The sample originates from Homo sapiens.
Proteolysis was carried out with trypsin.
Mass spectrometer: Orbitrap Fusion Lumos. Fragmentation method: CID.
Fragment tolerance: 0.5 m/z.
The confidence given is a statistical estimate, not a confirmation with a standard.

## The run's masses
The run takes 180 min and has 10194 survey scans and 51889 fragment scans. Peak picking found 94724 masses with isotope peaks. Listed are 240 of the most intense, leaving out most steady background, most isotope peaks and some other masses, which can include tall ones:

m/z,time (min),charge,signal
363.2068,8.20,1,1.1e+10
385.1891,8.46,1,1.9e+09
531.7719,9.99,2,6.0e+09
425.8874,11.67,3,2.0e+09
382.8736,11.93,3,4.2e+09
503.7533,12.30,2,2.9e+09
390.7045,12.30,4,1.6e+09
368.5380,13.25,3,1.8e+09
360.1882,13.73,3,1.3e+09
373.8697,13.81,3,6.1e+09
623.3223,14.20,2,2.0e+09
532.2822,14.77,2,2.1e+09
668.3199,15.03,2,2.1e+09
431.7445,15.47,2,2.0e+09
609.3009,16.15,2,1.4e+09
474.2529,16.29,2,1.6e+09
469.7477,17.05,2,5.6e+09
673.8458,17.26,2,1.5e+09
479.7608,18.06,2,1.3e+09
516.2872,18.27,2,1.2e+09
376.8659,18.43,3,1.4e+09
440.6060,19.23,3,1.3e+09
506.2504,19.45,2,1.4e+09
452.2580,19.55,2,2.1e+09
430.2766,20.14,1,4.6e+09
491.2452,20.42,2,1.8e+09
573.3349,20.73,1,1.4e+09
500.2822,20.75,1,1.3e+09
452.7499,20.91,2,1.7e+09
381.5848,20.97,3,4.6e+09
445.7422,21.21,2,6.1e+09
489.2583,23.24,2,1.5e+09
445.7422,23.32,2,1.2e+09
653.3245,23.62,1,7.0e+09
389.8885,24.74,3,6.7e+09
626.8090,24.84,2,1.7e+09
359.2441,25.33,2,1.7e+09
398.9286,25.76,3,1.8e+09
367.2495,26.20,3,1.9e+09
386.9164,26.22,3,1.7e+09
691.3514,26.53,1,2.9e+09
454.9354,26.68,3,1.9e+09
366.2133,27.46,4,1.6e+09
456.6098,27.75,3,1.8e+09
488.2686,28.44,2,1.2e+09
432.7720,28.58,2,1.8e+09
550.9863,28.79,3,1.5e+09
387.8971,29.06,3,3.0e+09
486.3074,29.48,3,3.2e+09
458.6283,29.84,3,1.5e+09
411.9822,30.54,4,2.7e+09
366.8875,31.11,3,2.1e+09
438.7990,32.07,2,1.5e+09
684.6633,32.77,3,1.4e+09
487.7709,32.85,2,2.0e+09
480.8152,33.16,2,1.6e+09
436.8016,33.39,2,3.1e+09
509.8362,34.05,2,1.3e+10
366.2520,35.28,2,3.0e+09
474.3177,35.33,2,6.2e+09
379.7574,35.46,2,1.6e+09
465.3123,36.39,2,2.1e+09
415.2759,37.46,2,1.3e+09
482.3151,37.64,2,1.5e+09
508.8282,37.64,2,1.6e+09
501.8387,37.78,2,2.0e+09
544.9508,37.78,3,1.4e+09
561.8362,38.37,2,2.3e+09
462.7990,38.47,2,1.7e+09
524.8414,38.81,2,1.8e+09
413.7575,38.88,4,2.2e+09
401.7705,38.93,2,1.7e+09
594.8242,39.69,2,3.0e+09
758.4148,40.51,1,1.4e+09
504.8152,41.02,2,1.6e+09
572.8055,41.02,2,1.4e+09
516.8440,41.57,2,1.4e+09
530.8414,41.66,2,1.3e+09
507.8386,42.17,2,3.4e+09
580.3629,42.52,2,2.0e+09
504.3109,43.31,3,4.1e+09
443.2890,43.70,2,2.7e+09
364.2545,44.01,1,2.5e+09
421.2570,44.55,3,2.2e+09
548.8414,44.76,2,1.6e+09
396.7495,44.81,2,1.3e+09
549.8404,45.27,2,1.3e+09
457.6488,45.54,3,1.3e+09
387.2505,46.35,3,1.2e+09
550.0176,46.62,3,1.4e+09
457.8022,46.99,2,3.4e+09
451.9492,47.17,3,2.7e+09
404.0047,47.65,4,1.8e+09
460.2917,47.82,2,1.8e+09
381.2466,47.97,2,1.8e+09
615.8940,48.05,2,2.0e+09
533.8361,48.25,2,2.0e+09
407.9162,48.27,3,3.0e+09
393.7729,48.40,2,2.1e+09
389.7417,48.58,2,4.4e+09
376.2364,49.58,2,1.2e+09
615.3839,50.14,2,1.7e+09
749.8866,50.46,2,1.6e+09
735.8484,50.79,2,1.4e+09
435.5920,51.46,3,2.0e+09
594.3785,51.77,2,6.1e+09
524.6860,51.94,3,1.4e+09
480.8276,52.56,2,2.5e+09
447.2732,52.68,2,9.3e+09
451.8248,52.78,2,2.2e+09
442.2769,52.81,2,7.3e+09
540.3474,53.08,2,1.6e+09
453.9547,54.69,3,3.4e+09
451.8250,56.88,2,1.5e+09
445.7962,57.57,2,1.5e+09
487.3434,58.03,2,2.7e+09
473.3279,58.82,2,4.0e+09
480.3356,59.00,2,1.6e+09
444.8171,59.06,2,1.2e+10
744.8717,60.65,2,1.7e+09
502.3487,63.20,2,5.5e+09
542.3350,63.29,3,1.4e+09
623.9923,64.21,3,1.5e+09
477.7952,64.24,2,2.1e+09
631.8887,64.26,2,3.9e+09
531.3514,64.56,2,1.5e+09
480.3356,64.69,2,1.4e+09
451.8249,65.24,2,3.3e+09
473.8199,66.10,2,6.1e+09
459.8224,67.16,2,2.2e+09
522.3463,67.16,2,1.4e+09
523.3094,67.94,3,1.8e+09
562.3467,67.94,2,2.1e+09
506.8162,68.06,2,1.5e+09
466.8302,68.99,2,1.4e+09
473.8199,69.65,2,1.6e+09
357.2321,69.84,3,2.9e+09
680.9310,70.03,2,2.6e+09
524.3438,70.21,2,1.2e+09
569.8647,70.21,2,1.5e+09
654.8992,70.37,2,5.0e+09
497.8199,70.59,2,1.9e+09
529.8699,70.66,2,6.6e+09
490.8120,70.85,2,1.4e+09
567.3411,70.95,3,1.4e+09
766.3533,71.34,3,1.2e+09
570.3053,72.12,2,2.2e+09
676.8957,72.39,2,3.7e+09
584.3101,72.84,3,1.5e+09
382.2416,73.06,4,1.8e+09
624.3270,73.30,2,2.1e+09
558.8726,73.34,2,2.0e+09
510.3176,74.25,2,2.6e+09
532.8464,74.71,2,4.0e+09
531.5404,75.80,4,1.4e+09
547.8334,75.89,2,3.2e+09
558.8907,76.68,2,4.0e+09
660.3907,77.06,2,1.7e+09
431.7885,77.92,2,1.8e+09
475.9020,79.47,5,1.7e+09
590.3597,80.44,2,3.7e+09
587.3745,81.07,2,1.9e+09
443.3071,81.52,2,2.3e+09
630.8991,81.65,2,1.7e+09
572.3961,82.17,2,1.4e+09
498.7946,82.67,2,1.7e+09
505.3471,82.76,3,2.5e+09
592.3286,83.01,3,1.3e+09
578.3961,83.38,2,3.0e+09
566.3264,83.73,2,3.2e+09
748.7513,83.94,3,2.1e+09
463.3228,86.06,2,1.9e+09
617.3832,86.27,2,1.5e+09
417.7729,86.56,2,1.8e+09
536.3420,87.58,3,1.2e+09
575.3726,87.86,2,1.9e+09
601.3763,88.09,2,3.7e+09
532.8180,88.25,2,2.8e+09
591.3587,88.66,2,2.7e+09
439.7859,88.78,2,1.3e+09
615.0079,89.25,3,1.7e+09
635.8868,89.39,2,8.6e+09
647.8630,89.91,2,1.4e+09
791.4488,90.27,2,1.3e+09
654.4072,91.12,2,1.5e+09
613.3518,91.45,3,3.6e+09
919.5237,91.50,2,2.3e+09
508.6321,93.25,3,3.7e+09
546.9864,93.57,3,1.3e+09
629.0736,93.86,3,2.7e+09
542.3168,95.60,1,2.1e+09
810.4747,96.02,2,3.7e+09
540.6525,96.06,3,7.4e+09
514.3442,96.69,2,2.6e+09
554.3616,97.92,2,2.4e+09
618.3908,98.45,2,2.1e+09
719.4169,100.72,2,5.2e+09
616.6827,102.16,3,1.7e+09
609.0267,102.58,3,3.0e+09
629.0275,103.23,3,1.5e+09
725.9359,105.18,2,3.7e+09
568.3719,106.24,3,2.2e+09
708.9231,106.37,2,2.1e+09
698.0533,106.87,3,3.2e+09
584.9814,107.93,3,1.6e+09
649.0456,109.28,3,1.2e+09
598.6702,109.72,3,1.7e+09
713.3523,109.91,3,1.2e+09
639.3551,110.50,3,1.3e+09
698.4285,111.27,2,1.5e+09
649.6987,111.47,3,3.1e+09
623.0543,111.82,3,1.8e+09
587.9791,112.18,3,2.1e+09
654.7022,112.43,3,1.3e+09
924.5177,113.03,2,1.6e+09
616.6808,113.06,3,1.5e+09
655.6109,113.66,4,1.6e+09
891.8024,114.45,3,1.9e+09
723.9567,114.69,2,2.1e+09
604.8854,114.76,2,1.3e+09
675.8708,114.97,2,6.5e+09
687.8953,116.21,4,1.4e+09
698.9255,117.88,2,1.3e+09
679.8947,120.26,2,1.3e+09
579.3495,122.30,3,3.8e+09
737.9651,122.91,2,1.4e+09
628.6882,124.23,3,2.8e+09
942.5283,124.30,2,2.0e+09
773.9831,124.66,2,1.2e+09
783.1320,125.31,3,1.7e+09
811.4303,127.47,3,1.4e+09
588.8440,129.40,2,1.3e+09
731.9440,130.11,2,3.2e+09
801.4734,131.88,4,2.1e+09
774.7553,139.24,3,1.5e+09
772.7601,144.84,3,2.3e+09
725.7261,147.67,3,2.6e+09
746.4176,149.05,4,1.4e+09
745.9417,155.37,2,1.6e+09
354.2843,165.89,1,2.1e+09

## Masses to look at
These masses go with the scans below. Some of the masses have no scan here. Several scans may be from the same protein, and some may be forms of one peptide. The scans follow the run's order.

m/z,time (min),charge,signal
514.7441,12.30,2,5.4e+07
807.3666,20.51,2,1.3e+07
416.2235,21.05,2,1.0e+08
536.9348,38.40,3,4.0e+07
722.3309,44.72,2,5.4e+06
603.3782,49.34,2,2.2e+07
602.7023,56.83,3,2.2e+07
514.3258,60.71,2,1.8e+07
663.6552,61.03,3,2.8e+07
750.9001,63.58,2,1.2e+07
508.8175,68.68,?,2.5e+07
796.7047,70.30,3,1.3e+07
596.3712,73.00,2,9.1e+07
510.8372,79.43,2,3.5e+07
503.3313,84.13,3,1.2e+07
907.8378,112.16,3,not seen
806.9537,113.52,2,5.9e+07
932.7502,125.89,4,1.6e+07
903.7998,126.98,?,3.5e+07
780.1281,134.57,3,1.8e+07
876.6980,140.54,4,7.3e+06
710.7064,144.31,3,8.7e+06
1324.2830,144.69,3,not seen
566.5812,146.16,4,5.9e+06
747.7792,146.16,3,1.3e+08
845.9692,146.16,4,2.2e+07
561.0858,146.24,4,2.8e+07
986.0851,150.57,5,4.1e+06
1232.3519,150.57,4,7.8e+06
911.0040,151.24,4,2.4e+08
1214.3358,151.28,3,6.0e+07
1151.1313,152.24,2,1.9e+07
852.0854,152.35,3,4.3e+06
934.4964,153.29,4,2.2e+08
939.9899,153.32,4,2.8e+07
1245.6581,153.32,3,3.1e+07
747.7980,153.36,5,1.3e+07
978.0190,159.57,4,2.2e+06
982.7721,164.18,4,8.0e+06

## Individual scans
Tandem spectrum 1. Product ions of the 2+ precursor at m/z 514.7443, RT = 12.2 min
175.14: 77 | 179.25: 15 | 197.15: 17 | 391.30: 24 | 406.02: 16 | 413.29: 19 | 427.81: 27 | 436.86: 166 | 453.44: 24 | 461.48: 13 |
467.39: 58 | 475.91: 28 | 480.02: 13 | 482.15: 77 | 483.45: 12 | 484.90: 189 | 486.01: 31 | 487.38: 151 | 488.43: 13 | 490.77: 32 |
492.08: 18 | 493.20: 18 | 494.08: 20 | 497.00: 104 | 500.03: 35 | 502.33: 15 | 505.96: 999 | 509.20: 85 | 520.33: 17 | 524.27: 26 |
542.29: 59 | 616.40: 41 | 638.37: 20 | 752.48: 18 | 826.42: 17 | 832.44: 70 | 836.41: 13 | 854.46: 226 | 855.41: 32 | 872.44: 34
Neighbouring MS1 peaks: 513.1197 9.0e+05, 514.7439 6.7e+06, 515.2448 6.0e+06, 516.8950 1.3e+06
Fragment ions:
  175.14 y1 +R
  391.30 y3 +SE
  542.29 y4 +E(+21.98)
  487.38 b3 +(+229.16)-AAD
  638.37 b4 +E(+21.98)
  854.46 b6 +SE
  524.27 y4-18
  836.41 b6-18
  505.96 p-18^2+
  488.43 b3 13C
  855.41 b6 13C
Top hit: (+229.16)-AADESER with a sodium ion in place of a proton (+21.982 Da); the site is not settled
Chance of being right: 90%

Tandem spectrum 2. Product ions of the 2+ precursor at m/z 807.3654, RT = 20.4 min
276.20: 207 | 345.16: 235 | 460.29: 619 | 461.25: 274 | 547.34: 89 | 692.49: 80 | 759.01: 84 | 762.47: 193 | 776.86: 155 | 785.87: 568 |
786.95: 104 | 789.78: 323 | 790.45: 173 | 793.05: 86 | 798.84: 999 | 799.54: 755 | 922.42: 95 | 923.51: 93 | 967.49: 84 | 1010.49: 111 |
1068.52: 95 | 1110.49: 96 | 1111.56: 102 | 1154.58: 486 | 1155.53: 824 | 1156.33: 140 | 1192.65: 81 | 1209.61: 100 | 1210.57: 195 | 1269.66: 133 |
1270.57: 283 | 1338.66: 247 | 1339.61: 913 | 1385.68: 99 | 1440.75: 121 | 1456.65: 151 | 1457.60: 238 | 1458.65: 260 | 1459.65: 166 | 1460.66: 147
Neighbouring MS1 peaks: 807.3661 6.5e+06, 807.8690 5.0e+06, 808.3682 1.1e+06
Fragment ions:
  276.20 y2 +TR
  692.49 y6
  1154.58 y10
  1269.66 y11 +D
  345.16 b1 +(+229.16)-D
  460.29 b2 +D
  547.34 b3 +S
  922.42 b6 +TC(+57.02)N
  1110.49 b8 +ST
  1209.61 b9 +V
  1338.66 b10 +E
  790.45 b5-18
  1192.65 b9-17
  798.84 p-18^2+
Top hit: (+229.16)-DDSTC(+57.02)NSTVETR
Chance of being right: 99%

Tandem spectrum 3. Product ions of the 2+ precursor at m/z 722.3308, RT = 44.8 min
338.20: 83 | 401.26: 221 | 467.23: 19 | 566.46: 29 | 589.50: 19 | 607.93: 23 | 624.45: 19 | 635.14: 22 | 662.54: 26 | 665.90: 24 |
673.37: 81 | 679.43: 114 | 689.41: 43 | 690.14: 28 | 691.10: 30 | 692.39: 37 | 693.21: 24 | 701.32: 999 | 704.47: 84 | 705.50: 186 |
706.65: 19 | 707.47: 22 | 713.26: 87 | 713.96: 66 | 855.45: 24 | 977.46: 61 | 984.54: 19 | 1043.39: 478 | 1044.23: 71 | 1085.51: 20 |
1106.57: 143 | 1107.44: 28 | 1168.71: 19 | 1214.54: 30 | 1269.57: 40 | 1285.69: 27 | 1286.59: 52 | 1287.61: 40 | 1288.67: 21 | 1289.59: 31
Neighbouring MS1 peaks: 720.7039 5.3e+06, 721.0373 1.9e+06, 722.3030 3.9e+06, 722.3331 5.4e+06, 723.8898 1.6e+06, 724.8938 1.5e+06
Fragment ions:
  338.20 y2 +YR
  467.23 y3 +E
  855.45 y6 +QME
  977.46 b6
  1106.57 b7 +E
  1269.57 b8 +Y
  689.41 a4
  713.26 p-18^2+
  1107.44 b7 13C
Top hit: (+229.16)-TEEQMEEYR
Chance of being right: 90%

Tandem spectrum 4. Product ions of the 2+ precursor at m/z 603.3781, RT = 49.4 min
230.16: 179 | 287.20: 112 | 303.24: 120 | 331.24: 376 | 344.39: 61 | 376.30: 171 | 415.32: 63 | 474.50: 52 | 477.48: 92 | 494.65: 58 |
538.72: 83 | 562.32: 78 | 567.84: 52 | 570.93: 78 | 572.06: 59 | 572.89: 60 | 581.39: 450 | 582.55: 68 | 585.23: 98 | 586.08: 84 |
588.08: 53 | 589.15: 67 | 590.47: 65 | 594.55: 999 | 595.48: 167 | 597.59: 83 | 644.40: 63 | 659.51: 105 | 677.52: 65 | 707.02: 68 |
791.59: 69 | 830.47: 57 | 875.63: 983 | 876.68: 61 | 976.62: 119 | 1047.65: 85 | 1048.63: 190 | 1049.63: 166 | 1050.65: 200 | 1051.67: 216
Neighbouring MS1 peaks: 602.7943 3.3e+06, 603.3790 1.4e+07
Fragment ions:
  376.30 y1 +K(+229.16)
  477.48 y2 +T
  590.47 y3 +L
  677.52 y4 +S
  875.63 y6 +PT
  331.24 b1 +(+229.16)-T
  830.47 b6
  659.51 y4-18
  303.24 a1
  594.55 p-18^2+
  876.68 y6 13C
Top hit: (+229.16)-TPTSLTK(+229.16)
Chance of being right: 95%

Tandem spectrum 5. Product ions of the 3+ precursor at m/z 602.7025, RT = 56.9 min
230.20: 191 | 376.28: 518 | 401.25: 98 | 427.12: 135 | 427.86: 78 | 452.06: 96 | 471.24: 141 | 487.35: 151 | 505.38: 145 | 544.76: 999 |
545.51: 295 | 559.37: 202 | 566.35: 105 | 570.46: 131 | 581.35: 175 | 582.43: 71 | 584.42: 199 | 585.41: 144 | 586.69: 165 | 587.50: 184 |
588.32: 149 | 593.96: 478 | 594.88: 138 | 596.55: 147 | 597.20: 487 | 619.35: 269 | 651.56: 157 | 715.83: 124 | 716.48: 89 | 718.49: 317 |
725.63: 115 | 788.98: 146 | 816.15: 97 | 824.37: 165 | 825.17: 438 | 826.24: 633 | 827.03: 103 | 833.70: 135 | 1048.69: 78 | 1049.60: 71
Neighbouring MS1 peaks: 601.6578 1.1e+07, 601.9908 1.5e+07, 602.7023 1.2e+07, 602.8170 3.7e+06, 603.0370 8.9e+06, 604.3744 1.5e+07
Fragment ions:
  376.28 y1 +K(+229.16)
  505.38 y2 +E
  619.35 y3 +N
  718.49 y4 +V
  587.50 b1 +(+229.16)-K(+229.16)
  401.25 b3^2+ +IT
  452.06 b4^2+ +T
  544.76 b6^2+ +AD
  651.56 b8^2+ +VN
  715.83 b9^2+ +E
  487.35 b5^2+ or y2-18
Top hit: (+229.16)-K(+229.16)ITTADVNEK(+229.16)
Chance of being right: 99%

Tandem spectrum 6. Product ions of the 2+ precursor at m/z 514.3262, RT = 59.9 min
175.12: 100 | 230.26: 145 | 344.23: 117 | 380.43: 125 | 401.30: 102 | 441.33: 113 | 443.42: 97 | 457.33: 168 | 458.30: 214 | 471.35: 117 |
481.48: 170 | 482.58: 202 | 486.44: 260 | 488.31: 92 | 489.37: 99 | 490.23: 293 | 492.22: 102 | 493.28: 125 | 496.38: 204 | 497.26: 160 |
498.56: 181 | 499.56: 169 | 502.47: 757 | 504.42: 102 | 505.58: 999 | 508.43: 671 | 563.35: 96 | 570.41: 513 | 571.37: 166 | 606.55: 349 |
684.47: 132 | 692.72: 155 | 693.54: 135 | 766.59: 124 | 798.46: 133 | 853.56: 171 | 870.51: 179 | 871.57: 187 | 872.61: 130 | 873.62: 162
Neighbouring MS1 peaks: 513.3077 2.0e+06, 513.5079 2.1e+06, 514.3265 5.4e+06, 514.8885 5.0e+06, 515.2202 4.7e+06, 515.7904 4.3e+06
Fragment ions:
  175.12 y1 +R
  458.30 y4 +PVS
  571.37 y5 +I
  684.47 y6 +L
  344.23 b1 +(+229.16)-N
  457.33 b2 +L
  570.41 b3 +I
  766.59 b5 +PV
  853.56 b6 +S
  505.58 p-18^2+
Top hit: (+229.16)-NLIPVSR
Chance of being right: 95%

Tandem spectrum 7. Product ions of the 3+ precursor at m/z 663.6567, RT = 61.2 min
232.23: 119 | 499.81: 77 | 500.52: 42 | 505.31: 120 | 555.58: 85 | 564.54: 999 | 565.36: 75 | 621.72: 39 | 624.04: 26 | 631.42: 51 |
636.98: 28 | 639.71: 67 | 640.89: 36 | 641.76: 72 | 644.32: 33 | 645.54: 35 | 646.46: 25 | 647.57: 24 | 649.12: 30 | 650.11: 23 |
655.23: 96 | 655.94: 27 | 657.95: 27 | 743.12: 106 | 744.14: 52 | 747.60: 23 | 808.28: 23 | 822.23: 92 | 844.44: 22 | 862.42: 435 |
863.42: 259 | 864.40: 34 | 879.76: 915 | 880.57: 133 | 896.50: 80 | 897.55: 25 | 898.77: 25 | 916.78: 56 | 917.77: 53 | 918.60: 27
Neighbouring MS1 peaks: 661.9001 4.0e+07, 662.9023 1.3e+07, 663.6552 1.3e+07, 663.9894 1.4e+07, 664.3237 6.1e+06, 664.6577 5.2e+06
Fragment ions:
  232.23 y2 +GR
  644.32 y6
  499.81 y9^2+ +RVV
  564.54 y10^2+ +E
  743.12 y13^2+ +LED
  505.31 b2 +(+229.16)-C(+57.02)D
  747.60 b4 +LE
  862.42 b5 +D
  624.04 b8^2+ +ERV
  822.23 b12^2+
  879.76 b13^2+ +D
  555.58 y10-18^2+
  844.44 b5-18
  863.42 b5 13C
Top hit: (+229.16)-C(+57.02)DLEDERVVPAEDGR
Chance of being right: 99%

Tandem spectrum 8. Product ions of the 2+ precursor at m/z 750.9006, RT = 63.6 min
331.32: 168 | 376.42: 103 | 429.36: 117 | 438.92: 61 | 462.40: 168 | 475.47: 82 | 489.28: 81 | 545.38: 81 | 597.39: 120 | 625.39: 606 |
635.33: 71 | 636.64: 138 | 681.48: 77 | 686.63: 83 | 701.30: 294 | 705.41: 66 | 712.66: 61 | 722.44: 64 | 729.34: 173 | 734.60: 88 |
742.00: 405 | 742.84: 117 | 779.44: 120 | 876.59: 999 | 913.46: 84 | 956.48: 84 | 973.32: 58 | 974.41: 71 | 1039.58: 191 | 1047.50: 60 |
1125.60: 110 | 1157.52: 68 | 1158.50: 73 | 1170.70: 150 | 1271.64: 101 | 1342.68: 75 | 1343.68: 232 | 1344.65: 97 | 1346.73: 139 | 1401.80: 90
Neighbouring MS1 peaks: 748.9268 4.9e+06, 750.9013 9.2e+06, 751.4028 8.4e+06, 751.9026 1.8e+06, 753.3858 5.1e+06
Fragment ions:
  376.42 y1 +K(+229.16)
  475.47 y2 +V
  635.33 y3 +C(+57.02)
  876.59 y6 +PGS
  438.92 y6^2+
  1039.58 y7 +Y
  1170.70 y8 +M
  331.32 b1 +(+229.16)-T
  462.40 b2 +M
  625.39 b3 +Y
  1125.60 b8
  597.39 a3
  779.44 b5 or y5
  742.00 p-18^2+
Top hit: (+229.16)-TMYPGSC(+57.02)VK(+229.16)
Chance of being right: 99%

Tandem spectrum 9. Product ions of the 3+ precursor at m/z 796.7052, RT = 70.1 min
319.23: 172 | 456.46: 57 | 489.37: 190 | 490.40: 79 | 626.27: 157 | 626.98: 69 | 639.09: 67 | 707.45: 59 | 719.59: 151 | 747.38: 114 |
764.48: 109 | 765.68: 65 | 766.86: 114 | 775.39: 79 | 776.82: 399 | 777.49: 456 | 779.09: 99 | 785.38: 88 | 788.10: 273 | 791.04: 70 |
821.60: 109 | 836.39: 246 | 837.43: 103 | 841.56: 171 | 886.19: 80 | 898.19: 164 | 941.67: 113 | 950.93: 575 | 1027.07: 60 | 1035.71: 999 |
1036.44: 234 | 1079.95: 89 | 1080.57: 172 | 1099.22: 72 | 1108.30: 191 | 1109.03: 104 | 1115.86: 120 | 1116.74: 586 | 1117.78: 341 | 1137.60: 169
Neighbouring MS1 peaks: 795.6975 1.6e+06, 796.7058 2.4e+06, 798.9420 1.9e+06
Fragment ions:
  319.23 y3 +SGR
  707.45 y6 +LC(+57.02)D
  836.39 y7 +E
  1080.57 y9 +ED
  1137.60 y10 +G
  821.60 y12^2+ +FK(+229.16)
  886.19 y13^2+ +E
  1036.44 y16^2+ +GDE
  489.37 b3 +(+229.16)-SGD
  747.38 b5 +EE
  626.27 b7^2+ +FK(+229.16)
  719.59 b9^2+ +GE
  776.82 b10^2+ +D
  841.56 b11^2+ +E
  898.19 b12^2+ +L
  1035.71 b14^2+ +C(+57.02)D
  941.67 y14-18^2+
  791.04 p-18^3+
  490.40 b3 13C
  837.43 y7 13C
Top hit: (+229.16)-SGDEEFK(+229.16)GEDELC(+57.02)DSGR
Chance of being right: 99%

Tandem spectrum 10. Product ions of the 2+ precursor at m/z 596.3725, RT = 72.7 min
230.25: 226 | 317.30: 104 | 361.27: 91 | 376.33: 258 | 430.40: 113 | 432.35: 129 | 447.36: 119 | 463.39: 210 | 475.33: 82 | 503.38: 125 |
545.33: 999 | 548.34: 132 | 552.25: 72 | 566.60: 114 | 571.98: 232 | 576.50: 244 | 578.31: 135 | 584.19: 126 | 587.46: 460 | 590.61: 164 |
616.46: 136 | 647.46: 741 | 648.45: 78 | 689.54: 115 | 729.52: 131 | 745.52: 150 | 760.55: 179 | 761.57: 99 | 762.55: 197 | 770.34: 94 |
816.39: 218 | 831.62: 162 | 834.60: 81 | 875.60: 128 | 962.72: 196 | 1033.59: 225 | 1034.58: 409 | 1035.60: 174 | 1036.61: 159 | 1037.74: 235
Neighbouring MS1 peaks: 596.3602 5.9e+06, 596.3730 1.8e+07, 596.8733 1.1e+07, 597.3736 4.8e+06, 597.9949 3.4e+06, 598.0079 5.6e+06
Fragment ions:
  376.33 y1 +K(+229.16)
  463.39 y2 +S
  576.50 y3 +L
  689.54 y4 +L
  760.55 y5 +A
  875.60 y6 +D
  317.30 b1 +(+229.16)-S
  432.35 b2 +D
  503.38 b3 +A
  616.46 b4 +L
  729.52 b5 +L
  475.33 a3
  587.46 p-18^2+
  761.57 y5 13C
Top hit: (+229.16)-SDALLSK(+229.16)
Chance of being right: 99%

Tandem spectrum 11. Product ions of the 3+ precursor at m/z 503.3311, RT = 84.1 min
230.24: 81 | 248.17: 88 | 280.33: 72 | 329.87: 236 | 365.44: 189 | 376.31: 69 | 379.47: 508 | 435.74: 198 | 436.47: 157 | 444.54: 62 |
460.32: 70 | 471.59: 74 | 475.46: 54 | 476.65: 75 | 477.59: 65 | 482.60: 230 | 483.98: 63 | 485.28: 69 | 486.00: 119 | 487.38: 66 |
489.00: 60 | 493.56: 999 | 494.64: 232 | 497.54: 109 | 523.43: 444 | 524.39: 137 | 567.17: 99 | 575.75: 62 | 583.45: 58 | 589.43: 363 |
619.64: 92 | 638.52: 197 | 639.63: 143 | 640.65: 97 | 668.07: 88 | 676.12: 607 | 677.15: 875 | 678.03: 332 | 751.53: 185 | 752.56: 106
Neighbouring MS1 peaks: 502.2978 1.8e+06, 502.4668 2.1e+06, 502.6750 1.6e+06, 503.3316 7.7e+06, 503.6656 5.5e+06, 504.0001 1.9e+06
Fragment ions:
  523.43 y2 +FK(+229.16)
  638.52 y3 +D
  751.53 y4 +I
  329.87 b2^2+ +(+229.16)-K(+229.16)A
  379.47 b3^2+ +V
  435.74 b4^2+ +I
  493.56 b5^2+ +D
  567.17 b6^2+ +F
  497.54 p-18^3+
  524.39 y2 13C
  752.56 y4 13C
Top hit: (+229.16)-K(+229.16)AVIDFK(+229.16)
Chance of being right: 98%

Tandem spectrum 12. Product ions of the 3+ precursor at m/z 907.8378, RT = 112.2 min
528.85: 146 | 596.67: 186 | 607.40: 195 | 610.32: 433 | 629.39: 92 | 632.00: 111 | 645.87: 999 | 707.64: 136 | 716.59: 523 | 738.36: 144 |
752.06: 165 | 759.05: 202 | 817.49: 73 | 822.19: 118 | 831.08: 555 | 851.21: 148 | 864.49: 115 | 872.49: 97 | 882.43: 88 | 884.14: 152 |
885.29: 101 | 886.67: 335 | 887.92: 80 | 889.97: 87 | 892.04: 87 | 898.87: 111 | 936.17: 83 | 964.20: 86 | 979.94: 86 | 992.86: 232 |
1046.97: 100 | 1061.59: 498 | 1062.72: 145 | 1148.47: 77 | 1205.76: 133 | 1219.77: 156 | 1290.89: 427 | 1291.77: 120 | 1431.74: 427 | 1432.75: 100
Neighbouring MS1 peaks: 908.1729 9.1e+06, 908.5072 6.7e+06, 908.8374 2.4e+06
Fragment ions:
  607.40 y5
  738.36 y6 +M
  851.21 y7 +L
  1061.59 y9 +PI
  1148.47 y10 +S
  1205.76 y11 +G
  1431.74 y13 +PE
  716.59 y13^2+
  752.06 y14^2+ +A
  528.85 b6^2+
  1219.77 b7 +Y
  610.32 b7^2+
  1290.89 b8 +A
  645.87 b8^2+
  759.05 b10^2+ +PE
  831.08 b12^2+ +GS
  936.17 b14^2+ +PI
  992.86 b15^2+ +L
  822.19 b12-18^2+
  1062.72 y9 13C
  1291.77 b8 13C
  1432.75 y13 13C
Top hit: (+229.16)-LK(+229.16)PSTAYAPEGSPILMPAYTR
Chance of being right: 99%

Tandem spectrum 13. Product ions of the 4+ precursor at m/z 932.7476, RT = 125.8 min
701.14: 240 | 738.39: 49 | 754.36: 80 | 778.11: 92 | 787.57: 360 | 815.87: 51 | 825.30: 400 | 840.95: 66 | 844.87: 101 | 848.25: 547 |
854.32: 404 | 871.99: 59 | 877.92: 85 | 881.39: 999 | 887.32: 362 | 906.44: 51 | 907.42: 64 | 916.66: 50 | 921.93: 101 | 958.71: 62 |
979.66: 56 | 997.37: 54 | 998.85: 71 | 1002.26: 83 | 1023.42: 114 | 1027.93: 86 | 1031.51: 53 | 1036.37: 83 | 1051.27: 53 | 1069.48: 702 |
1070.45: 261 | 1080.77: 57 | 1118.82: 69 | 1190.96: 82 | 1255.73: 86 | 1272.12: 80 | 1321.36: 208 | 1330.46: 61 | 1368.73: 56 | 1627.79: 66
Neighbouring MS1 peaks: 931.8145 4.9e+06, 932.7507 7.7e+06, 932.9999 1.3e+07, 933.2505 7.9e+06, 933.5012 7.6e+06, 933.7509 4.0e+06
Fragment ions:
  738.39 y6
  1069.48 y9 +PSF
  1255.73 y11 +SV
  1368.73 y12 +I
  1627.79 y14 +C(+57.02)V
  871.99 y15^2+ +D
  844.87 b9^2+
  1051.27 b13^2+
  701.14 b13^3+
  787.57 b15^3+ +C(+57.02)V
  825.30 b16^3+ +I
  854.32 b17^3+ +S
  1330.46 b18^2+ +V
  887.32 b18^3+
  1190.96 y19-17^2+
  1321.36 b18-18^2+
  1070.45 y9 13C
Top hit: (+229.16)-ETAENSLK(+229.16)K(+229.16)PVTDC(+57.02)VISVPSFFTDAER
Chance of being right: 90%

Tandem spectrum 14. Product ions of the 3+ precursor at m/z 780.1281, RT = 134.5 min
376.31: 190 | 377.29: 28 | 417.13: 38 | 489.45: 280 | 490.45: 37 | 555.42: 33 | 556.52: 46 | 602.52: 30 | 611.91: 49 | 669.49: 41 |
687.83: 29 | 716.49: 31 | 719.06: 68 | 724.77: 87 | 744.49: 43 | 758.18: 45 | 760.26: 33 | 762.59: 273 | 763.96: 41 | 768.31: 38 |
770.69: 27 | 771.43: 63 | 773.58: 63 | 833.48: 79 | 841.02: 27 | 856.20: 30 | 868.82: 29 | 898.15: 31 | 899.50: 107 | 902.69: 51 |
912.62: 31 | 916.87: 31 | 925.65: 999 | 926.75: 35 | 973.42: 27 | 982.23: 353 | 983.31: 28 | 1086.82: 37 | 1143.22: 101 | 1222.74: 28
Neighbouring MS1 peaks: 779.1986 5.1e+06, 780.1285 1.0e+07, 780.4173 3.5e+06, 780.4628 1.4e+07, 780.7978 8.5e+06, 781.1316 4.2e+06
Fragment ions:
  376.31 y1 +K(+229.16)
  489.45 y2 +I
  602.52 y3 +L
  716.49 y4 +N
  773.58 y5 +G
  902.69 y6 +E
  556.52 b3 +(+229.16)-LNV
  771.43 b5 +SQ
  899.50 b6 +Q
  555.42 b8^2+ +PL
  1222.74 b9 +L
  611.91 b9^2+
  669.49 b10^2+ +D
  719.06 b11^2+ +V
  925.65 b15^2+
  982.23 b16^2+ +I
  377.29 y1 13C
  490.45 y2 13C
Top hit: (+229.16)-LNVSQQPLLDVEGNLIK(+229.16)
Chance of being right: 99%

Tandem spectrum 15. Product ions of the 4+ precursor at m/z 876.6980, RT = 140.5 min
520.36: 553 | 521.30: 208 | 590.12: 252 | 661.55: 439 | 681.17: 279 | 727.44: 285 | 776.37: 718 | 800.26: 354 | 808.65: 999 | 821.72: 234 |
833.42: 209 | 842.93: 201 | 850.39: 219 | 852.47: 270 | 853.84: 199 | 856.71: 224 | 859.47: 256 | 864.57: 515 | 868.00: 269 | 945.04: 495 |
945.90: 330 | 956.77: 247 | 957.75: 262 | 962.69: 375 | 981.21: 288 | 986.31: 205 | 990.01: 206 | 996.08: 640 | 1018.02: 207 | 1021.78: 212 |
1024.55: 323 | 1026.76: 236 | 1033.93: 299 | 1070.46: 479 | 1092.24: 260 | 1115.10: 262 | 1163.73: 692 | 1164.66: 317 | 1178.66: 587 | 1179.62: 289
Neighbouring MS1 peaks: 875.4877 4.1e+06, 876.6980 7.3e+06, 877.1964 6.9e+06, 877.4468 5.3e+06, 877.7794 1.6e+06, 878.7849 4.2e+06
Fragment ions:
  520.36 y3 +SGK(+229.16)
  661.55 y8^2+
  945.04 y12^2+
  1115.10 y15^2+ +LNI
  1163.73 y16^2+ +P
  776.37 y16^3+
  852.47 y18^3+ +DL
  1178.66 b9
  808.65 b13^2+
  1026.76 b16^2+ +EC(+57.02)F
  1092.24 b17^2+ +M
  521.30 y3 13C
  1179.62 b9 13C
Top hit: (+229.16)-LMSSNSTDLPLNIEC(+57.02)FMN(+0.98)DK(+229.16)DVSGK(+229.16)
Chance of being right: 75%

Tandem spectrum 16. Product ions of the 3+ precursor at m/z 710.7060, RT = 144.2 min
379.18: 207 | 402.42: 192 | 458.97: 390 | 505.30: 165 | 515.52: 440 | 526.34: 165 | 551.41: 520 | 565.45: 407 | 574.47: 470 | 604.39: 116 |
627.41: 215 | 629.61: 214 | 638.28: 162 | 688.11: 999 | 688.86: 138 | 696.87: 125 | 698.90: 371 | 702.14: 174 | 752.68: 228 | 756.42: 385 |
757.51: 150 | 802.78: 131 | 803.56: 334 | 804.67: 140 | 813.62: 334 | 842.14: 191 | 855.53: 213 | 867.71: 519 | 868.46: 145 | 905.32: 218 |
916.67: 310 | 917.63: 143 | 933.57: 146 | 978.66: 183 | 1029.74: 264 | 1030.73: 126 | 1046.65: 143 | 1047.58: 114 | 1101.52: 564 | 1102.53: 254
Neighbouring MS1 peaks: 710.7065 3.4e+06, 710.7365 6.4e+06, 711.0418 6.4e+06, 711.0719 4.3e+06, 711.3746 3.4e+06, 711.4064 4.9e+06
Fragment ions:
  379.18 y3 +GFR
  526.34 y4 +F
  627.41 y5 +T
  756.42 y6 +E
  855.53 y7 +V
  933.57 b6
  1046.65 b7 +L
  574.47 b8^2+ +T
  638.28 b9^2+ +Q
  688.11 b10^2+ +V
  752.68 b11^2+ +E
  905.32 b14^2+ +TFG
  978.66 b15^2+ +F
  565.45 b8-18^2+
  629.61 b9-18^2+
  867.71 b13-18^2+
  757.51 y6 13C
  1047.58 b7 13C
Top hit: (+229.16)-IQEFADLTQVETFGFR
Chance of being right: 90%

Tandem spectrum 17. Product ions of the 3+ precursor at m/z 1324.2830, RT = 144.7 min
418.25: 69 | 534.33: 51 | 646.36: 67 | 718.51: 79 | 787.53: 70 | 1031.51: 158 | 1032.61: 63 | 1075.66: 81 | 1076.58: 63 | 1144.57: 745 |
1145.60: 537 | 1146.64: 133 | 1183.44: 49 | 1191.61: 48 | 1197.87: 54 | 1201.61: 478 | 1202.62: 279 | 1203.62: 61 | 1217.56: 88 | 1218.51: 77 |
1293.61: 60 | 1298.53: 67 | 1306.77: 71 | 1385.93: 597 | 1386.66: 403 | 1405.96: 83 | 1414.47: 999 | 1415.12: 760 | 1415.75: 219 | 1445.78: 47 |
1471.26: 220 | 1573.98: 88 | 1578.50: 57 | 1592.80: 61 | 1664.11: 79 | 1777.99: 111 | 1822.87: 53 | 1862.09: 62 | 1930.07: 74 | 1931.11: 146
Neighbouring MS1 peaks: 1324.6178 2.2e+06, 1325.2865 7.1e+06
Fragment ions:
  418.25 y3 +ENR
  646.36 y5 +EV
  1217.56 y10
  1445.78 y12 +DI
  1592.80 y13 +F
  1385.93 y24^2+
  1414.47 y25^2+ +G
  1031.51 b7
  1144.57 b8 +L
  1201.61 b9 +G
  1298.53 b10 +P
  1075.66 b18^2+
  1405.96 y25-17^2+
  1032.61 b7 13C
  1145.60 b8 13C
  1202.62 b9 13C
  1218.51 y10 13C
Top hit: (+229.16)-EESLEDVLGPPPDNDDVVNDFDIEDEVVEVENR
Chance of being right: 90%

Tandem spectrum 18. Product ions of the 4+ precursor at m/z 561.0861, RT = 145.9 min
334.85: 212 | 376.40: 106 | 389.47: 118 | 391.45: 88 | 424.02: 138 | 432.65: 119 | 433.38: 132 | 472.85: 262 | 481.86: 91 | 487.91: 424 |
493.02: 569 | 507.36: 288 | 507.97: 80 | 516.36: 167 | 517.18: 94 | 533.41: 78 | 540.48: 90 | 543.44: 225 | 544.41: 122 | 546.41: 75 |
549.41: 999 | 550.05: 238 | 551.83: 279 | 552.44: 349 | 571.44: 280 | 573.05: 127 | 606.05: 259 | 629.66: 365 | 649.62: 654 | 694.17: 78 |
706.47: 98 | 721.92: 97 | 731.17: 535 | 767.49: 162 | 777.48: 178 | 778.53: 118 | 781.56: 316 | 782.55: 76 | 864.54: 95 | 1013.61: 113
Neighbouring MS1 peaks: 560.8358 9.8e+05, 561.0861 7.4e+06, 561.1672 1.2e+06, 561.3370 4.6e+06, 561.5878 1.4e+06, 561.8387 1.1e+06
Fragment ions:
  376.40 y1 +K(+229.16)
  493.02 y6^2+
  549.41 y7^2+ +L
  606.05 y8^2+ +L
  649.62 y9^2+ +S
  433.38 y9^3+
  731.17 y10^2+ +Y
  487.91 y10^3+
  571.44 b3 +(+229.16)-IEV
  781.56 b5 +PL
  516.36 b7^2+ +YS
  573.05 b8^2+ +L
  629.66 b9^2+ +L
  694.17 b10^2+ +E
  540.48 y7-18^2+
  1013.61 b7-18
  507.36 b7-18^2+
  543.44 a3
  782.55 b5 13C
Top hit: (+229.16)-IEVPLYSLLEQTHLK(+229.16)
Chance of being right: 99%

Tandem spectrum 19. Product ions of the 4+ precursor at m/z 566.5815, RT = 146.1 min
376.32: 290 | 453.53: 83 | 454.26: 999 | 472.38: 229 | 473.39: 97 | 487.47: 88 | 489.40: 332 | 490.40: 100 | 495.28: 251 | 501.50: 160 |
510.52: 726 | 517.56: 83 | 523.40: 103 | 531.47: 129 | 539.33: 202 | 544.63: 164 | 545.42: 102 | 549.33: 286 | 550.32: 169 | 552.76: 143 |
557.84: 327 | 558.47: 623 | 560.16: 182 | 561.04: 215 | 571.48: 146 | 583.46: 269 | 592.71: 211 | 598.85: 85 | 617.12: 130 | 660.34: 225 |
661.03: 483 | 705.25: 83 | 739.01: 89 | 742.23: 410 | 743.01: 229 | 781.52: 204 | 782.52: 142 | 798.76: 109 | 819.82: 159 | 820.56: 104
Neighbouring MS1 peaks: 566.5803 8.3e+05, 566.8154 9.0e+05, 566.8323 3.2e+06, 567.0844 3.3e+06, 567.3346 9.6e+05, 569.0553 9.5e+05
Compared with scan 18, this peptide measures about 21.98 Da heavier. Recurring here: that scan's b3, b5 and y1. Moved by the same mass, divided by the ion's charge: scan 18's y8^2+ to 617.12, y9^2+ to 660.34, y10^2+ to 742.23.
Fragment ions:
  376.32 y1 +K(+229.16)
  489.40 y2 +L
  617.12 y8^2+
  660.34 y9^2+ +S
  742.23 y10^2+ +Y
  798.76 y11^2+ +L
  472.38 b2 +(+229.16)-IE
  571.48 b3 +V
  781.52 b5 +PL
  473.39 b2 13C
  490.40 y2 13C
Top hit: (+229.16)-IEVPLYSLLEQTHLK(+229.16) with a sodium ion in place of a proton (+21.982 Da); the site is not settled
Chance of being right: 90%

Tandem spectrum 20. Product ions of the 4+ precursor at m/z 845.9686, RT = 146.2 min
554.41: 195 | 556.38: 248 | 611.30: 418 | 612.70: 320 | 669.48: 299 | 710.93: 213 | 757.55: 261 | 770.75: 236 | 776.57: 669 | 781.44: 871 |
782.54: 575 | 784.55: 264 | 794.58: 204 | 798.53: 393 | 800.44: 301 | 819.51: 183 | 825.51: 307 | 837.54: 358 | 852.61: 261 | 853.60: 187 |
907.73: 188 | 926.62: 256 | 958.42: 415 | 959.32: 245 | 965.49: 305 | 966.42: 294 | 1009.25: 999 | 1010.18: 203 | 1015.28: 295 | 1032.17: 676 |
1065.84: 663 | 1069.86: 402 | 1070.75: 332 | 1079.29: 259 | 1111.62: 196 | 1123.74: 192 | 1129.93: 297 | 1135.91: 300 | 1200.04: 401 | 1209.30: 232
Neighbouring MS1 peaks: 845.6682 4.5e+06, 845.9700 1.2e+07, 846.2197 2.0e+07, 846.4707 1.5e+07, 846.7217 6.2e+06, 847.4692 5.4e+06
Fragment ions:
  554.41 y4
  611.30 y5 +G
  781.44 y7 +GL
  852.61 y8 +A
  965.49 y9 +L
  1123.74 y11 +SA
  907.73 y17^2+
  958.42 y18^2+ +T
  1015.28 y19^2+ +N
  1079.29 y20^2+ +Q
  1135.91 y21^2+ +L
  757.55 y21^3+
  800.44 y22^3+ +Q
  819.51 y23^3+ +G
  556.38 b4
  669.48 b5 +L
  798.53 b6 +E
  926.62 b7 +Q
  1111.62 b9 +GQ
  784.55 b13^2+
  1009.25 b17^2+
  1065.84 b18^2+ +L
  1129.93 b19^2+ +Q
  1032.17 b28^3+
  1069.86 b29^3+ +I
Top hit: (+229.16)-VGAVLEQGQLQNTLHAQLQSALAGLGHEIR
Chance of being right: 99%

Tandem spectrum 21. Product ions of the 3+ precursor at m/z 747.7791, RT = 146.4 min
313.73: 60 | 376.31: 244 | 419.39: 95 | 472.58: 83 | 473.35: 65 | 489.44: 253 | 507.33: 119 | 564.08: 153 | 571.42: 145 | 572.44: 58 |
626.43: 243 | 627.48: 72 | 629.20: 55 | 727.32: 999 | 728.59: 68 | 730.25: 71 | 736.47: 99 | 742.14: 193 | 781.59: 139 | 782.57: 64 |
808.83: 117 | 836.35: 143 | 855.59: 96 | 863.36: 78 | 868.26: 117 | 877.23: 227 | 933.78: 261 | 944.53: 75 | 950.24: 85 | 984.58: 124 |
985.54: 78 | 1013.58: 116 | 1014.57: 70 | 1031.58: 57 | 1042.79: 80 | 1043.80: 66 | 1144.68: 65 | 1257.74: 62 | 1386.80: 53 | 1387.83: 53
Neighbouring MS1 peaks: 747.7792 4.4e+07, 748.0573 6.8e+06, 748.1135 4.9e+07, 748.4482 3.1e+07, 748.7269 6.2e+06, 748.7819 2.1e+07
The same neutral mass as scan 18, in a different charge state. Shared peaks include scan 18's b3, b5 and y1.
Fragment ions:
  376.31 y1 +K(+229.16)
  489.44 y2 +L
  626.43 y3 +H
  313.73 y3^2+
  727.32 y4 +T
  855.59 y5 +Q
  984.58 y6 +E
  836.35 y12^2+
  950.24 y14^2+ +EV
  571.42 b3 +(+229.16)-IEV
  781.59 b5 +PL
  944.53 b6 +Y
  1031.58 b7 +S
  1144.68 b8 +L
  1257.74 b9 +L
  1386.80 b10 +E
  808.83 b12^2+ +QT
  877.23 b13^2+ +H
  933.78 b14^2+ +L
  1013.58 b7-18
  507.33 b7-18^2+
  564.08 b8-18^2+
  868.26 b13-18^2+
  742.14 p-18^3+
  572.44 b3 13C
  627.48 y3 13C
  782.57 b5 13C
  985.54 y6 13C
  1014.57 b7-18 13C
  1387.83 b10 13C
Top hit: (+229.16)-IEVPLYSLLEQTHLK(+229.16)
Chance of being right: 99%

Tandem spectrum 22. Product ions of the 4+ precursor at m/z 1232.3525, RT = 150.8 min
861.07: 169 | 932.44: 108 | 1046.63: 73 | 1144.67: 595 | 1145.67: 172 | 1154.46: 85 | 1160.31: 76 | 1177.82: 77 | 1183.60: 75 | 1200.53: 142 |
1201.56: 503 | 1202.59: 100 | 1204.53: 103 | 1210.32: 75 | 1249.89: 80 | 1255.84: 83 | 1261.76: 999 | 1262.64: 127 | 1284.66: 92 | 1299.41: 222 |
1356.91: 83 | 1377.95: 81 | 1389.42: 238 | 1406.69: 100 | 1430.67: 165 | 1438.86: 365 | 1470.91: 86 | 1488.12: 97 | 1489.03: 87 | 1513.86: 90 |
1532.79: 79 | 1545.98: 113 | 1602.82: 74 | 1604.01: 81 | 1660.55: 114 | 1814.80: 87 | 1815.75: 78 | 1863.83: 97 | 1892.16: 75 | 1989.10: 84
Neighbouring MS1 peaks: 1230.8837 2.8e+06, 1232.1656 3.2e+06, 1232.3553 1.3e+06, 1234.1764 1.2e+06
Against scan 17, this peptide measures about 955.55 Da heavier. Recurring here: scan 17's b8 and b9. Shifted by that mass, divided by the ion's charge: scan 17's y24^2+ to 1863.83 (y30^2+ here), y25^2+ to 1892.16 (y31^2+ here).
Fragment ions:
  1389.42 y21^2+
  1438.86 y22^2+ +V
  1488.12 y23^2+ +V
  1545.98 y24^2+ +D
  1660.55 y26^2+ +ND
  1177.82 y28^3+ +PD
  1814.80 y29^2+ +P
  1210.32 y29^3+
  1863.83 y30^2+ +P
  1892.16 y31^2+ +G
  1261.76 y31^3+
  1299.41 y32^3+ +L
  932.44 b6
  1144.67 b8 +VL
  1201.56 b9 +G
  1377.95 b23^2+
  1989.10 y33-18^2+
  1183.60 b9-18
  1145.67 b8 13C
  1202.59 b9 13C
Top hit: (+229.16)-EESLEDVLGPPPDNDDVVNDFDIEDEVVEVENREENLLK(+229.16)
Chance of being right: 90%

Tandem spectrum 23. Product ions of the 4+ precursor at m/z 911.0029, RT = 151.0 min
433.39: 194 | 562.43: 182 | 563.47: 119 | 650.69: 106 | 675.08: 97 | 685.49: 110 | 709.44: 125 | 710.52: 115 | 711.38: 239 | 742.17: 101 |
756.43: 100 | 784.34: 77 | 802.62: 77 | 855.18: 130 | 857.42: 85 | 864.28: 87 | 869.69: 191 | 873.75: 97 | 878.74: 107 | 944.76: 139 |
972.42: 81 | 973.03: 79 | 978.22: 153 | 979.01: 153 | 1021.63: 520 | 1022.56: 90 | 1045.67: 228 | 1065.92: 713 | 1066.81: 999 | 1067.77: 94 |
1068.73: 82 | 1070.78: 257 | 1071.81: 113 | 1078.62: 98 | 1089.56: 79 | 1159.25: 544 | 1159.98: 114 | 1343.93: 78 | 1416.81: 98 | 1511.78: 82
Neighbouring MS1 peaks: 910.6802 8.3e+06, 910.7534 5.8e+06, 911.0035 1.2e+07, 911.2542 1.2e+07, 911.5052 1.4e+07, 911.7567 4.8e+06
Fragment ions:
  433.39 y2 +GK(+229.16)
  562.43 y3 +E
  709.44 y4 +F
  873.75 y18^3+
  1065.92 b15^2+
Top hit: (+229.16)-LPADVSPINYSLC(+57.02)LK(+229.16)PDLLDFTFEGK(+229.16) isolated at M+1
Chance of being right: 60%

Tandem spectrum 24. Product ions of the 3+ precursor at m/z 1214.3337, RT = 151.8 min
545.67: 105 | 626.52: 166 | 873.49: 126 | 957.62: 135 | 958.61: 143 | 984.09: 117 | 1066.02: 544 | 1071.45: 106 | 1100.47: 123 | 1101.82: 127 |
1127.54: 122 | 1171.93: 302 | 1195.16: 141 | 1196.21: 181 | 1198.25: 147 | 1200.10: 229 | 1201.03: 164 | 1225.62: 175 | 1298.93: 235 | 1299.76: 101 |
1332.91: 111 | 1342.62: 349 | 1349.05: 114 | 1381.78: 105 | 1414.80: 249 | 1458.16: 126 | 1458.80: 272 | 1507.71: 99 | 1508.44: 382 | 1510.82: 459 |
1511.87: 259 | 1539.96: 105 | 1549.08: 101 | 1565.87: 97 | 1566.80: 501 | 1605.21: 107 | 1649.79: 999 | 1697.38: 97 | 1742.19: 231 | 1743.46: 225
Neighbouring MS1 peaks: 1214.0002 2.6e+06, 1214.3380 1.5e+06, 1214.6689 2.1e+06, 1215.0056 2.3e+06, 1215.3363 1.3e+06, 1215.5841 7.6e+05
Fragment ions:
  957.62 y6
  1298.93 y9 +LLD
  1510.82 y11 +PD
  1071.45 y14^2+ +C(+57.02)LK(+229.16)
  1127.54 y15^2+ +L
  1414.80 y20^2+
  1649.79 y25^2+
  626.52 b4
  1066.02 b15^2+
  1171.93 b17^2+ +PD
  1342.62 b20^2+ +LLD
  1539.96 b23^2+ +FTF
  1511.87 y11 13C
Top hit: (+229.16)-LPADVSPINYSLC(+57.02)LK(+229.16)PDLLDFTFEGK(+229.16) isolated at M+1
Chance of being right: 65%
Lower-ranked matches: (+229.16)-LPADVSPIN(+0.98)YSLC(+57.02)LK(+229.16)PDLLDFTFEGK(+229.16) (confidence 15%)

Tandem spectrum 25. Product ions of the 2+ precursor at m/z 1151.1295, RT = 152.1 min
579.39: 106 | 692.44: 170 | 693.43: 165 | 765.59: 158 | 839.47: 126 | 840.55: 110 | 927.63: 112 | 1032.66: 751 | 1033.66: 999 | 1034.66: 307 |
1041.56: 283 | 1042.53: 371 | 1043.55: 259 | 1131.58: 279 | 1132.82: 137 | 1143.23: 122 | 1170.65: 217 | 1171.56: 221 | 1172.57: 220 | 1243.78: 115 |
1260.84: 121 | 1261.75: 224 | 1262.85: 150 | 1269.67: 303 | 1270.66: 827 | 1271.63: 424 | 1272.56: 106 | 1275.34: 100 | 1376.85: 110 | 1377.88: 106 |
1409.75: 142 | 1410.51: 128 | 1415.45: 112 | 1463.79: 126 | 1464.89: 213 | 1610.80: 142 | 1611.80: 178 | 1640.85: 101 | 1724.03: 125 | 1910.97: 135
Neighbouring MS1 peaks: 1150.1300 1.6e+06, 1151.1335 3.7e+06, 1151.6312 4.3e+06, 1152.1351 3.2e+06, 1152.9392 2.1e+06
Fragment ions:
  765.59 y4
  1032.66 y7 +PGL
  1131.58 y8 +V
  1260.84 y9 +E
  579.39 b2 +(+229.16)-YW
  692.44 b3 +L
  839.47 b4 +F
  1041.56 b6 +SD
  1170.65 b7 +E
  1269.67 b8 +V
  1243.78 y9-17
Top hit: (+229.16)-YWLFSDEVPGLFIEK(+229.16)
Chance of being right: 99%

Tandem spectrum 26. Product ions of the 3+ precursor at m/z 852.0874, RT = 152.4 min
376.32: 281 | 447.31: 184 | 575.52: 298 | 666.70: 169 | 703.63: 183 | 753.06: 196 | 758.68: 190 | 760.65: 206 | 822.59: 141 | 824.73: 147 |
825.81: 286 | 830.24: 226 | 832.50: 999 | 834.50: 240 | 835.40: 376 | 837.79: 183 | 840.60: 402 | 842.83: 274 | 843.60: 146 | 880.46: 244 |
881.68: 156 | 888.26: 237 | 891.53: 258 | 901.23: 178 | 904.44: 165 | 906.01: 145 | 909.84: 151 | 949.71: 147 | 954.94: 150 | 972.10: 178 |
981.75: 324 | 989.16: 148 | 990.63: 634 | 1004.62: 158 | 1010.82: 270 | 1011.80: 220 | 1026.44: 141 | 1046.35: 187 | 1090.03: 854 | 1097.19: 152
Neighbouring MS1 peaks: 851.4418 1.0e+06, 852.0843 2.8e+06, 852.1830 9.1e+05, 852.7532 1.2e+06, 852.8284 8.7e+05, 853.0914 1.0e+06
Fragment ions:
  376.32 y1 +K(+229.16)
  447.31 y2 +A
  575.52 y3 +Q
  760.65 y5 +NA
  891.53 y6 +M
  990.63 y7 +V
  758.68 b5
  832.50 b12^2+
  954.94 b14^2+ +MN
  1090.03 b17^2+ +AQA
  981.75 b15-18^2+
Top hit: (+229.16)-SVNEVMEWMNN(+0.98)VMNAQAK(+229.16)
Chance of being right: 55%
Lower-ranked matches: (+229.16)-SVNEVMEWMN(+0.98)NVMNAQAK(+229.16) (confidence 30%)

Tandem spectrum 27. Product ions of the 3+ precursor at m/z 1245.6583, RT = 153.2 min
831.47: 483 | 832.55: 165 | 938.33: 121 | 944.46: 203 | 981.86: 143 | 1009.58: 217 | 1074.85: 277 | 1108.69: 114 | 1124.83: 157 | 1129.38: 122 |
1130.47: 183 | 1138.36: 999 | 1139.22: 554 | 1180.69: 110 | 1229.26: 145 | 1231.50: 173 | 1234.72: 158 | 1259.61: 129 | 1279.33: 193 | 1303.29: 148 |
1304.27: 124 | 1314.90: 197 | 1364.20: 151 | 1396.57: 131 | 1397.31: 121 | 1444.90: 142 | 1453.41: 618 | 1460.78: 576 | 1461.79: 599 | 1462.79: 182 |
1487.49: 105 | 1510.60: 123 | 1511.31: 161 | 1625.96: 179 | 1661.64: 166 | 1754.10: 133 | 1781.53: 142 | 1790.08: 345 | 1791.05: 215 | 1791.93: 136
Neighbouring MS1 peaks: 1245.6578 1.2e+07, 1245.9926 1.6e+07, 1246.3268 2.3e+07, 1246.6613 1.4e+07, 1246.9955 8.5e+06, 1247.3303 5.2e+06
Fragment ions:
  1009.58 y6
  1108.69 y7 +V
  1460.78 y11
  938.33 y13^2+ +GK(+229.16)
  981.86 y14^2+ +S
  1303.29 y20^2+
  1396.57 y21^2+ +W
  1510.60 y23^2+ +DL
  831.47 b6
  944.46 b7 +L
  1259.61 b9 +WE
  1138.36 b17^2+
  1364.20 b22^2+
  832.55 b6 13C
  1461.79 y11 13C
Top hit: (+229.16)-NAATEDLWESLENASGK(+229.16)PIAAVMNTWTK(+229.16)
Chance of being right: 90%

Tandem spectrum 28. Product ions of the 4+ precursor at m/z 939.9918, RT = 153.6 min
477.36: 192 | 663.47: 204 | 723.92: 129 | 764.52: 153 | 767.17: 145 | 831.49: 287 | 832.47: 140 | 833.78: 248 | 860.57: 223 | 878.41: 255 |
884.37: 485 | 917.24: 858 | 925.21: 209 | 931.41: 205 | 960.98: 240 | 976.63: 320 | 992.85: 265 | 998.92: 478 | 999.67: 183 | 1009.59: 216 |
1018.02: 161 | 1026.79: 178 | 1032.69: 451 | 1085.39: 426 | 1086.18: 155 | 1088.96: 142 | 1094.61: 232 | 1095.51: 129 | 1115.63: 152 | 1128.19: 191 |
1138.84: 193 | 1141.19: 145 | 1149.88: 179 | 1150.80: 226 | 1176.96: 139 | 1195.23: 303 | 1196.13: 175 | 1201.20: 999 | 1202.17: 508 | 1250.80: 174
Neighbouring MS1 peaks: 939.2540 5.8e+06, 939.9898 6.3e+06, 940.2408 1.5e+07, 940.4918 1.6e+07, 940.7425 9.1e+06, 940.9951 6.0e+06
Fragment ions: no assignments
Top hit: unidentified

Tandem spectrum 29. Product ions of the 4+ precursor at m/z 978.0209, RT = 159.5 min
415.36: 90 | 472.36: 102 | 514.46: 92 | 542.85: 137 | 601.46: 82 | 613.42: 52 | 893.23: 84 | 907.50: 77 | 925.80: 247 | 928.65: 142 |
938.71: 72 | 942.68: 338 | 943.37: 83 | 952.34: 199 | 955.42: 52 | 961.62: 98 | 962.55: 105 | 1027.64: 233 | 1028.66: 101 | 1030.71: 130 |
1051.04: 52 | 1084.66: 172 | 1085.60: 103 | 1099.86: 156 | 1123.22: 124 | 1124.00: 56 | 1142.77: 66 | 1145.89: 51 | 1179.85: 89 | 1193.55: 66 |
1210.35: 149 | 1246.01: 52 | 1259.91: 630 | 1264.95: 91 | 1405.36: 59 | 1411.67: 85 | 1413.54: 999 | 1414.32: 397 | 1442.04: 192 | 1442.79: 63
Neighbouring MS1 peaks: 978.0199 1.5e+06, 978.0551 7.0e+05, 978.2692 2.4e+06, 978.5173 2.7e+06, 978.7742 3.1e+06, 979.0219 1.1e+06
Fragment ions:
  1027.64 y9
  514.46 y9^2+
  938.71 y16^2+
  1030.71 y18^2+ +LA
  1123.22 y20^2+ +NA
  1179.85 y21^2+ +L
  1264.95 y23^2+ +GL
  1413.54 y26^2+ +PLS
  942.68 y26^3+
  1099.86 y29^3+ +GGK(+229.16)
  1142.77 y30^3+ +E
  613.42 b6
  1084.66 b9 +GGK(+229.16)
  542.85 b9^2+
  925.80 b17^2+
  907.50 b25^3+
  1442.04 b26^2+ +Y
  961.62 b26^3+
  1246.01 b34^3+
  1028.66 y9 13C
  1085.60 b9 13C
Top hit: (+42.01)-AAGELEGGK(+229.16)PLSGLLNALAQDTFHGYPGITEELLR
Chance of being right: 90%

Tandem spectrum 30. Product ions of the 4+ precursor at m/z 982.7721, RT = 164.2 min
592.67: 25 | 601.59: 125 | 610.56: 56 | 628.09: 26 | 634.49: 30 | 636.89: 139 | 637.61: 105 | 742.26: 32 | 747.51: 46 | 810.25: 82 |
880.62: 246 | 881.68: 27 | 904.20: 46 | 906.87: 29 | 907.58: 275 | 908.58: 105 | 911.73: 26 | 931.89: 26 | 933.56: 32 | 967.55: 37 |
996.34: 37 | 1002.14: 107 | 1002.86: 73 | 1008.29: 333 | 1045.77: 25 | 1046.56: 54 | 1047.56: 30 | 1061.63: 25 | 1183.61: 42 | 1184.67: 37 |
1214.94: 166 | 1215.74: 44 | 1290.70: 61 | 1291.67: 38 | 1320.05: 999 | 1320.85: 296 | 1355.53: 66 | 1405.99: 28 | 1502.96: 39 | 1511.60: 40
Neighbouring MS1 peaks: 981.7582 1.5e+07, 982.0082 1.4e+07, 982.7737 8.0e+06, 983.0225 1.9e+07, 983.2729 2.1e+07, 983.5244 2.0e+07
Fragment ions:
  996.34 y15^2+
  1045.77 y16^2+ +V
  1214.94 y19^2+ +PQL
  810.25 y19^3+
  880.62 y21^3+ +PL
  1355.53 y22^2+ +A
  1405.99 y23^2+ +T
  1511.60 y25^2+ +PN
  1008.29 y25^3+
  634.49 b4
  747.51 b5 +L
  907.58 b6 +C(+57.02)
  1002.14 y25-18^3+
  1320.05 y21^2+ or b23^2+
  908.58 b6 13C
Top hit: (+229.16)-AFGELC(+57.02)PNTAPLPQLVTEALQTGTTEWFHLK(+229.16)
Chance of being right: 90%

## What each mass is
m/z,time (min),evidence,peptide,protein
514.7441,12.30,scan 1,(+229.16)-AADESER with a sodium ion in place of a proton (+21.982 Da); the site is not settled,TPM3 (or a close relative)
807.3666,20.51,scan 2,(+229.16)-DDSTC(+57.02)NSTVETR,SP110
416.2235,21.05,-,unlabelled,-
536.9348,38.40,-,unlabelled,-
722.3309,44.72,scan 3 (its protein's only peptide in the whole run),(+229.16)-TEEQMEEYR,BTN2A1 (or a close relative) (rests on one peptide)
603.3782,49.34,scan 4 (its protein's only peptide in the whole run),(+229.16)-TPTSLTK(+229.16),MTF2 (rests on one peptide)
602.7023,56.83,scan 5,(+229.16)-K(+229.16)ITTADVNEK(+229.16),NFXL1
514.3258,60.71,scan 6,(+229.16)-NLIPVSR,SP110
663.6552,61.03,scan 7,(+229.16)-C(+57.02)DLEDERVVPAEDGR,RAB3D
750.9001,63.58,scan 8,(+229.16)-TMYPGSC(+57.02)VK(+229.16),AKAP9
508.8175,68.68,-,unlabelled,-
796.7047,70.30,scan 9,(+229.16)-SGDEEFK(+229.16)GEDELC(+57.02)DSGR,AKAP8
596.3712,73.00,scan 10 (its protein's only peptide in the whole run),(+229.16)-SDALLSK(+229.16),DMXL2 (rests on one peptide)
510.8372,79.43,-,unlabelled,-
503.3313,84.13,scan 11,(+229.16)-K(+229.16)AVIDFK(+229.16),OGT
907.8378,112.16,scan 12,(+229.16)-LK(+229.16)PSTAYAPEGSPILMPAYTR,FAHD1
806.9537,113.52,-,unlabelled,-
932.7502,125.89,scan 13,(+229.16)-ETAENSLK(+229.16)K(+229.16)PVTDC(+57.02)VISVPSFFTDAER,HSPH1
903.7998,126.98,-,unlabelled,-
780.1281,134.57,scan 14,(+229.16)-LNVSQQPLLDVEGNLIK(+229.16),PMS2
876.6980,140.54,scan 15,(+229.16)-LMSSNSTDLPLNIEC(+57.02)FMN(+0.98)DK(+229.16)DVSGK(+229.16) (uncertain),"HSPH1, if the peptide is right"
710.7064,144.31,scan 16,(+229.16)-IQEFADLTQVETFGFR,PMS2
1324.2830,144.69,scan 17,(+229.16)-EESLEDVLGPPPDNDDVVNDFDIEDEVVEVENR,UBLCP1
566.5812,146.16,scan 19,"(+229.16)-IEVPLYSLLEQTHLK(+229.16), carrying a sodium ion in place of a proton (+21.982 Da) at an undetermined site",HSPH1
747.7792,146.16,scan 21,(+229.16)-IEVPLYSLLEQTHLK(+229.16),HSPH1
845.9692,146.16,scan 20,(+229.16)-VGAVLEQGQLQNTLHAQLQSALAGLGHEIR,UNC13D
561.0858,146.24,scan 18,(+229.16)-IEVPLYSLLEQTHLK(+229.16),HSPH1
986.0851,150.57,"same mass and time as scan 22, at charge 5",(+229.16)-EESLEDVLGPPPDNDDVVNDFDIEDEVVEVENREENLLK(+229.16),UBLCP1
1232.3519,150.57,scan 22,(+229.16)-EESLEDVLGPPPDNDDVVNDFDIEDEVVEVENREENLLK(+229.16),UBLCP1
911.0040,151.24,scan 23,(+229.16)-LPADVSPINYSLC(+57.02)LK(+229.16)PDLLDFTFEGK(+229.16) isolated at M+1 (uncertain),"NPEPPS, if the peptide is right"
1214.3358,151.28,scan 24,(+229.16)-LPADVSPINYSLC(+57.02)LK(+229.16)PDLLDFTFEGK(+229.16) isolated at M+1 (uncertain),"NPEPPS, if the peptide is right"
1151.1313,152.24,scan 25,(+229.16)-YWLFSDEVPGLFIEK(+229.16),BAZ1B
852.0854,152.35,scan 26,(+229.16)-SVNEVMEWMNN(+0.98)VMNAQAK(+229.16) (site uncertain),HSPH1
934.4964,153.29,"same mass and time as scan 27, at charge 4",(+229.16)-NAATEDLWESLENASGK(+229.16)PIAAVMNTWTK(+229.16),NPEPPS
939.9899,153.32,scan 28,unlabelled,-
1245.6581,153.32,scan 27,(+229.16)-NAATEDLWESLENASGK(+229.16)PIAAVMNTWTK(+229.16),NPEPPS
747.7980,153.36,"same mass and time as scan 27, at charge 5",(+229.16)-NAATEDLWESLENASGK(+229.16)PIAAVMNTWTK(+229.16),NPEPPS
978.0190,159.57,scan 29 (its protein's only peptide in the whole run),(+42.01)-AAGELEGGK(+229.16)PLSGLLNALAQDTFHGYPGITEELLR,COMMD1 (rests on one peptide)
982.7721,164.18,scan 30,(+229.16)-AFGELC(+57.02)PNTAPLPQLVTEALQTGTTEWFHLK(+229.16),UNC13D

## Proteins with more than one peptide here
- Scans 2 and 6: 2 peptides of Sp110 nuclear body protein (SP110, Q9HB58). These scans cover residues 57-63 and 323-334 of its 689 residues.
- Scans 13, 18, 19, 21 and 26: 3 peptides of Heat shock protein 105 kDa (HSPH1, Q92598). These scans cover residues 127-153, 317-331 and 754-771 of its 858 residues. Scan 15 may belong here too.
- Scans 14 and 16: 2 peptides of Mismatch repair endonuclease PMS2 (PMS2, P54278). These scans cover residues 92-107 and 370-386 of its 862 residues.
- Scans 17 and 22: 2 peptides of Ubiquitin-like domain-containing CTD phosphatase 1 (UBLCP1, Q8WVY7). These scans cover residues 79-117 of its 318 residues.
- Scans 20 and 30: 2 peptides of Protein unc-13 homolog D (UNC13D, Q70J99). These scans cover residues 443-473 and 728-757 of its 1090 residues.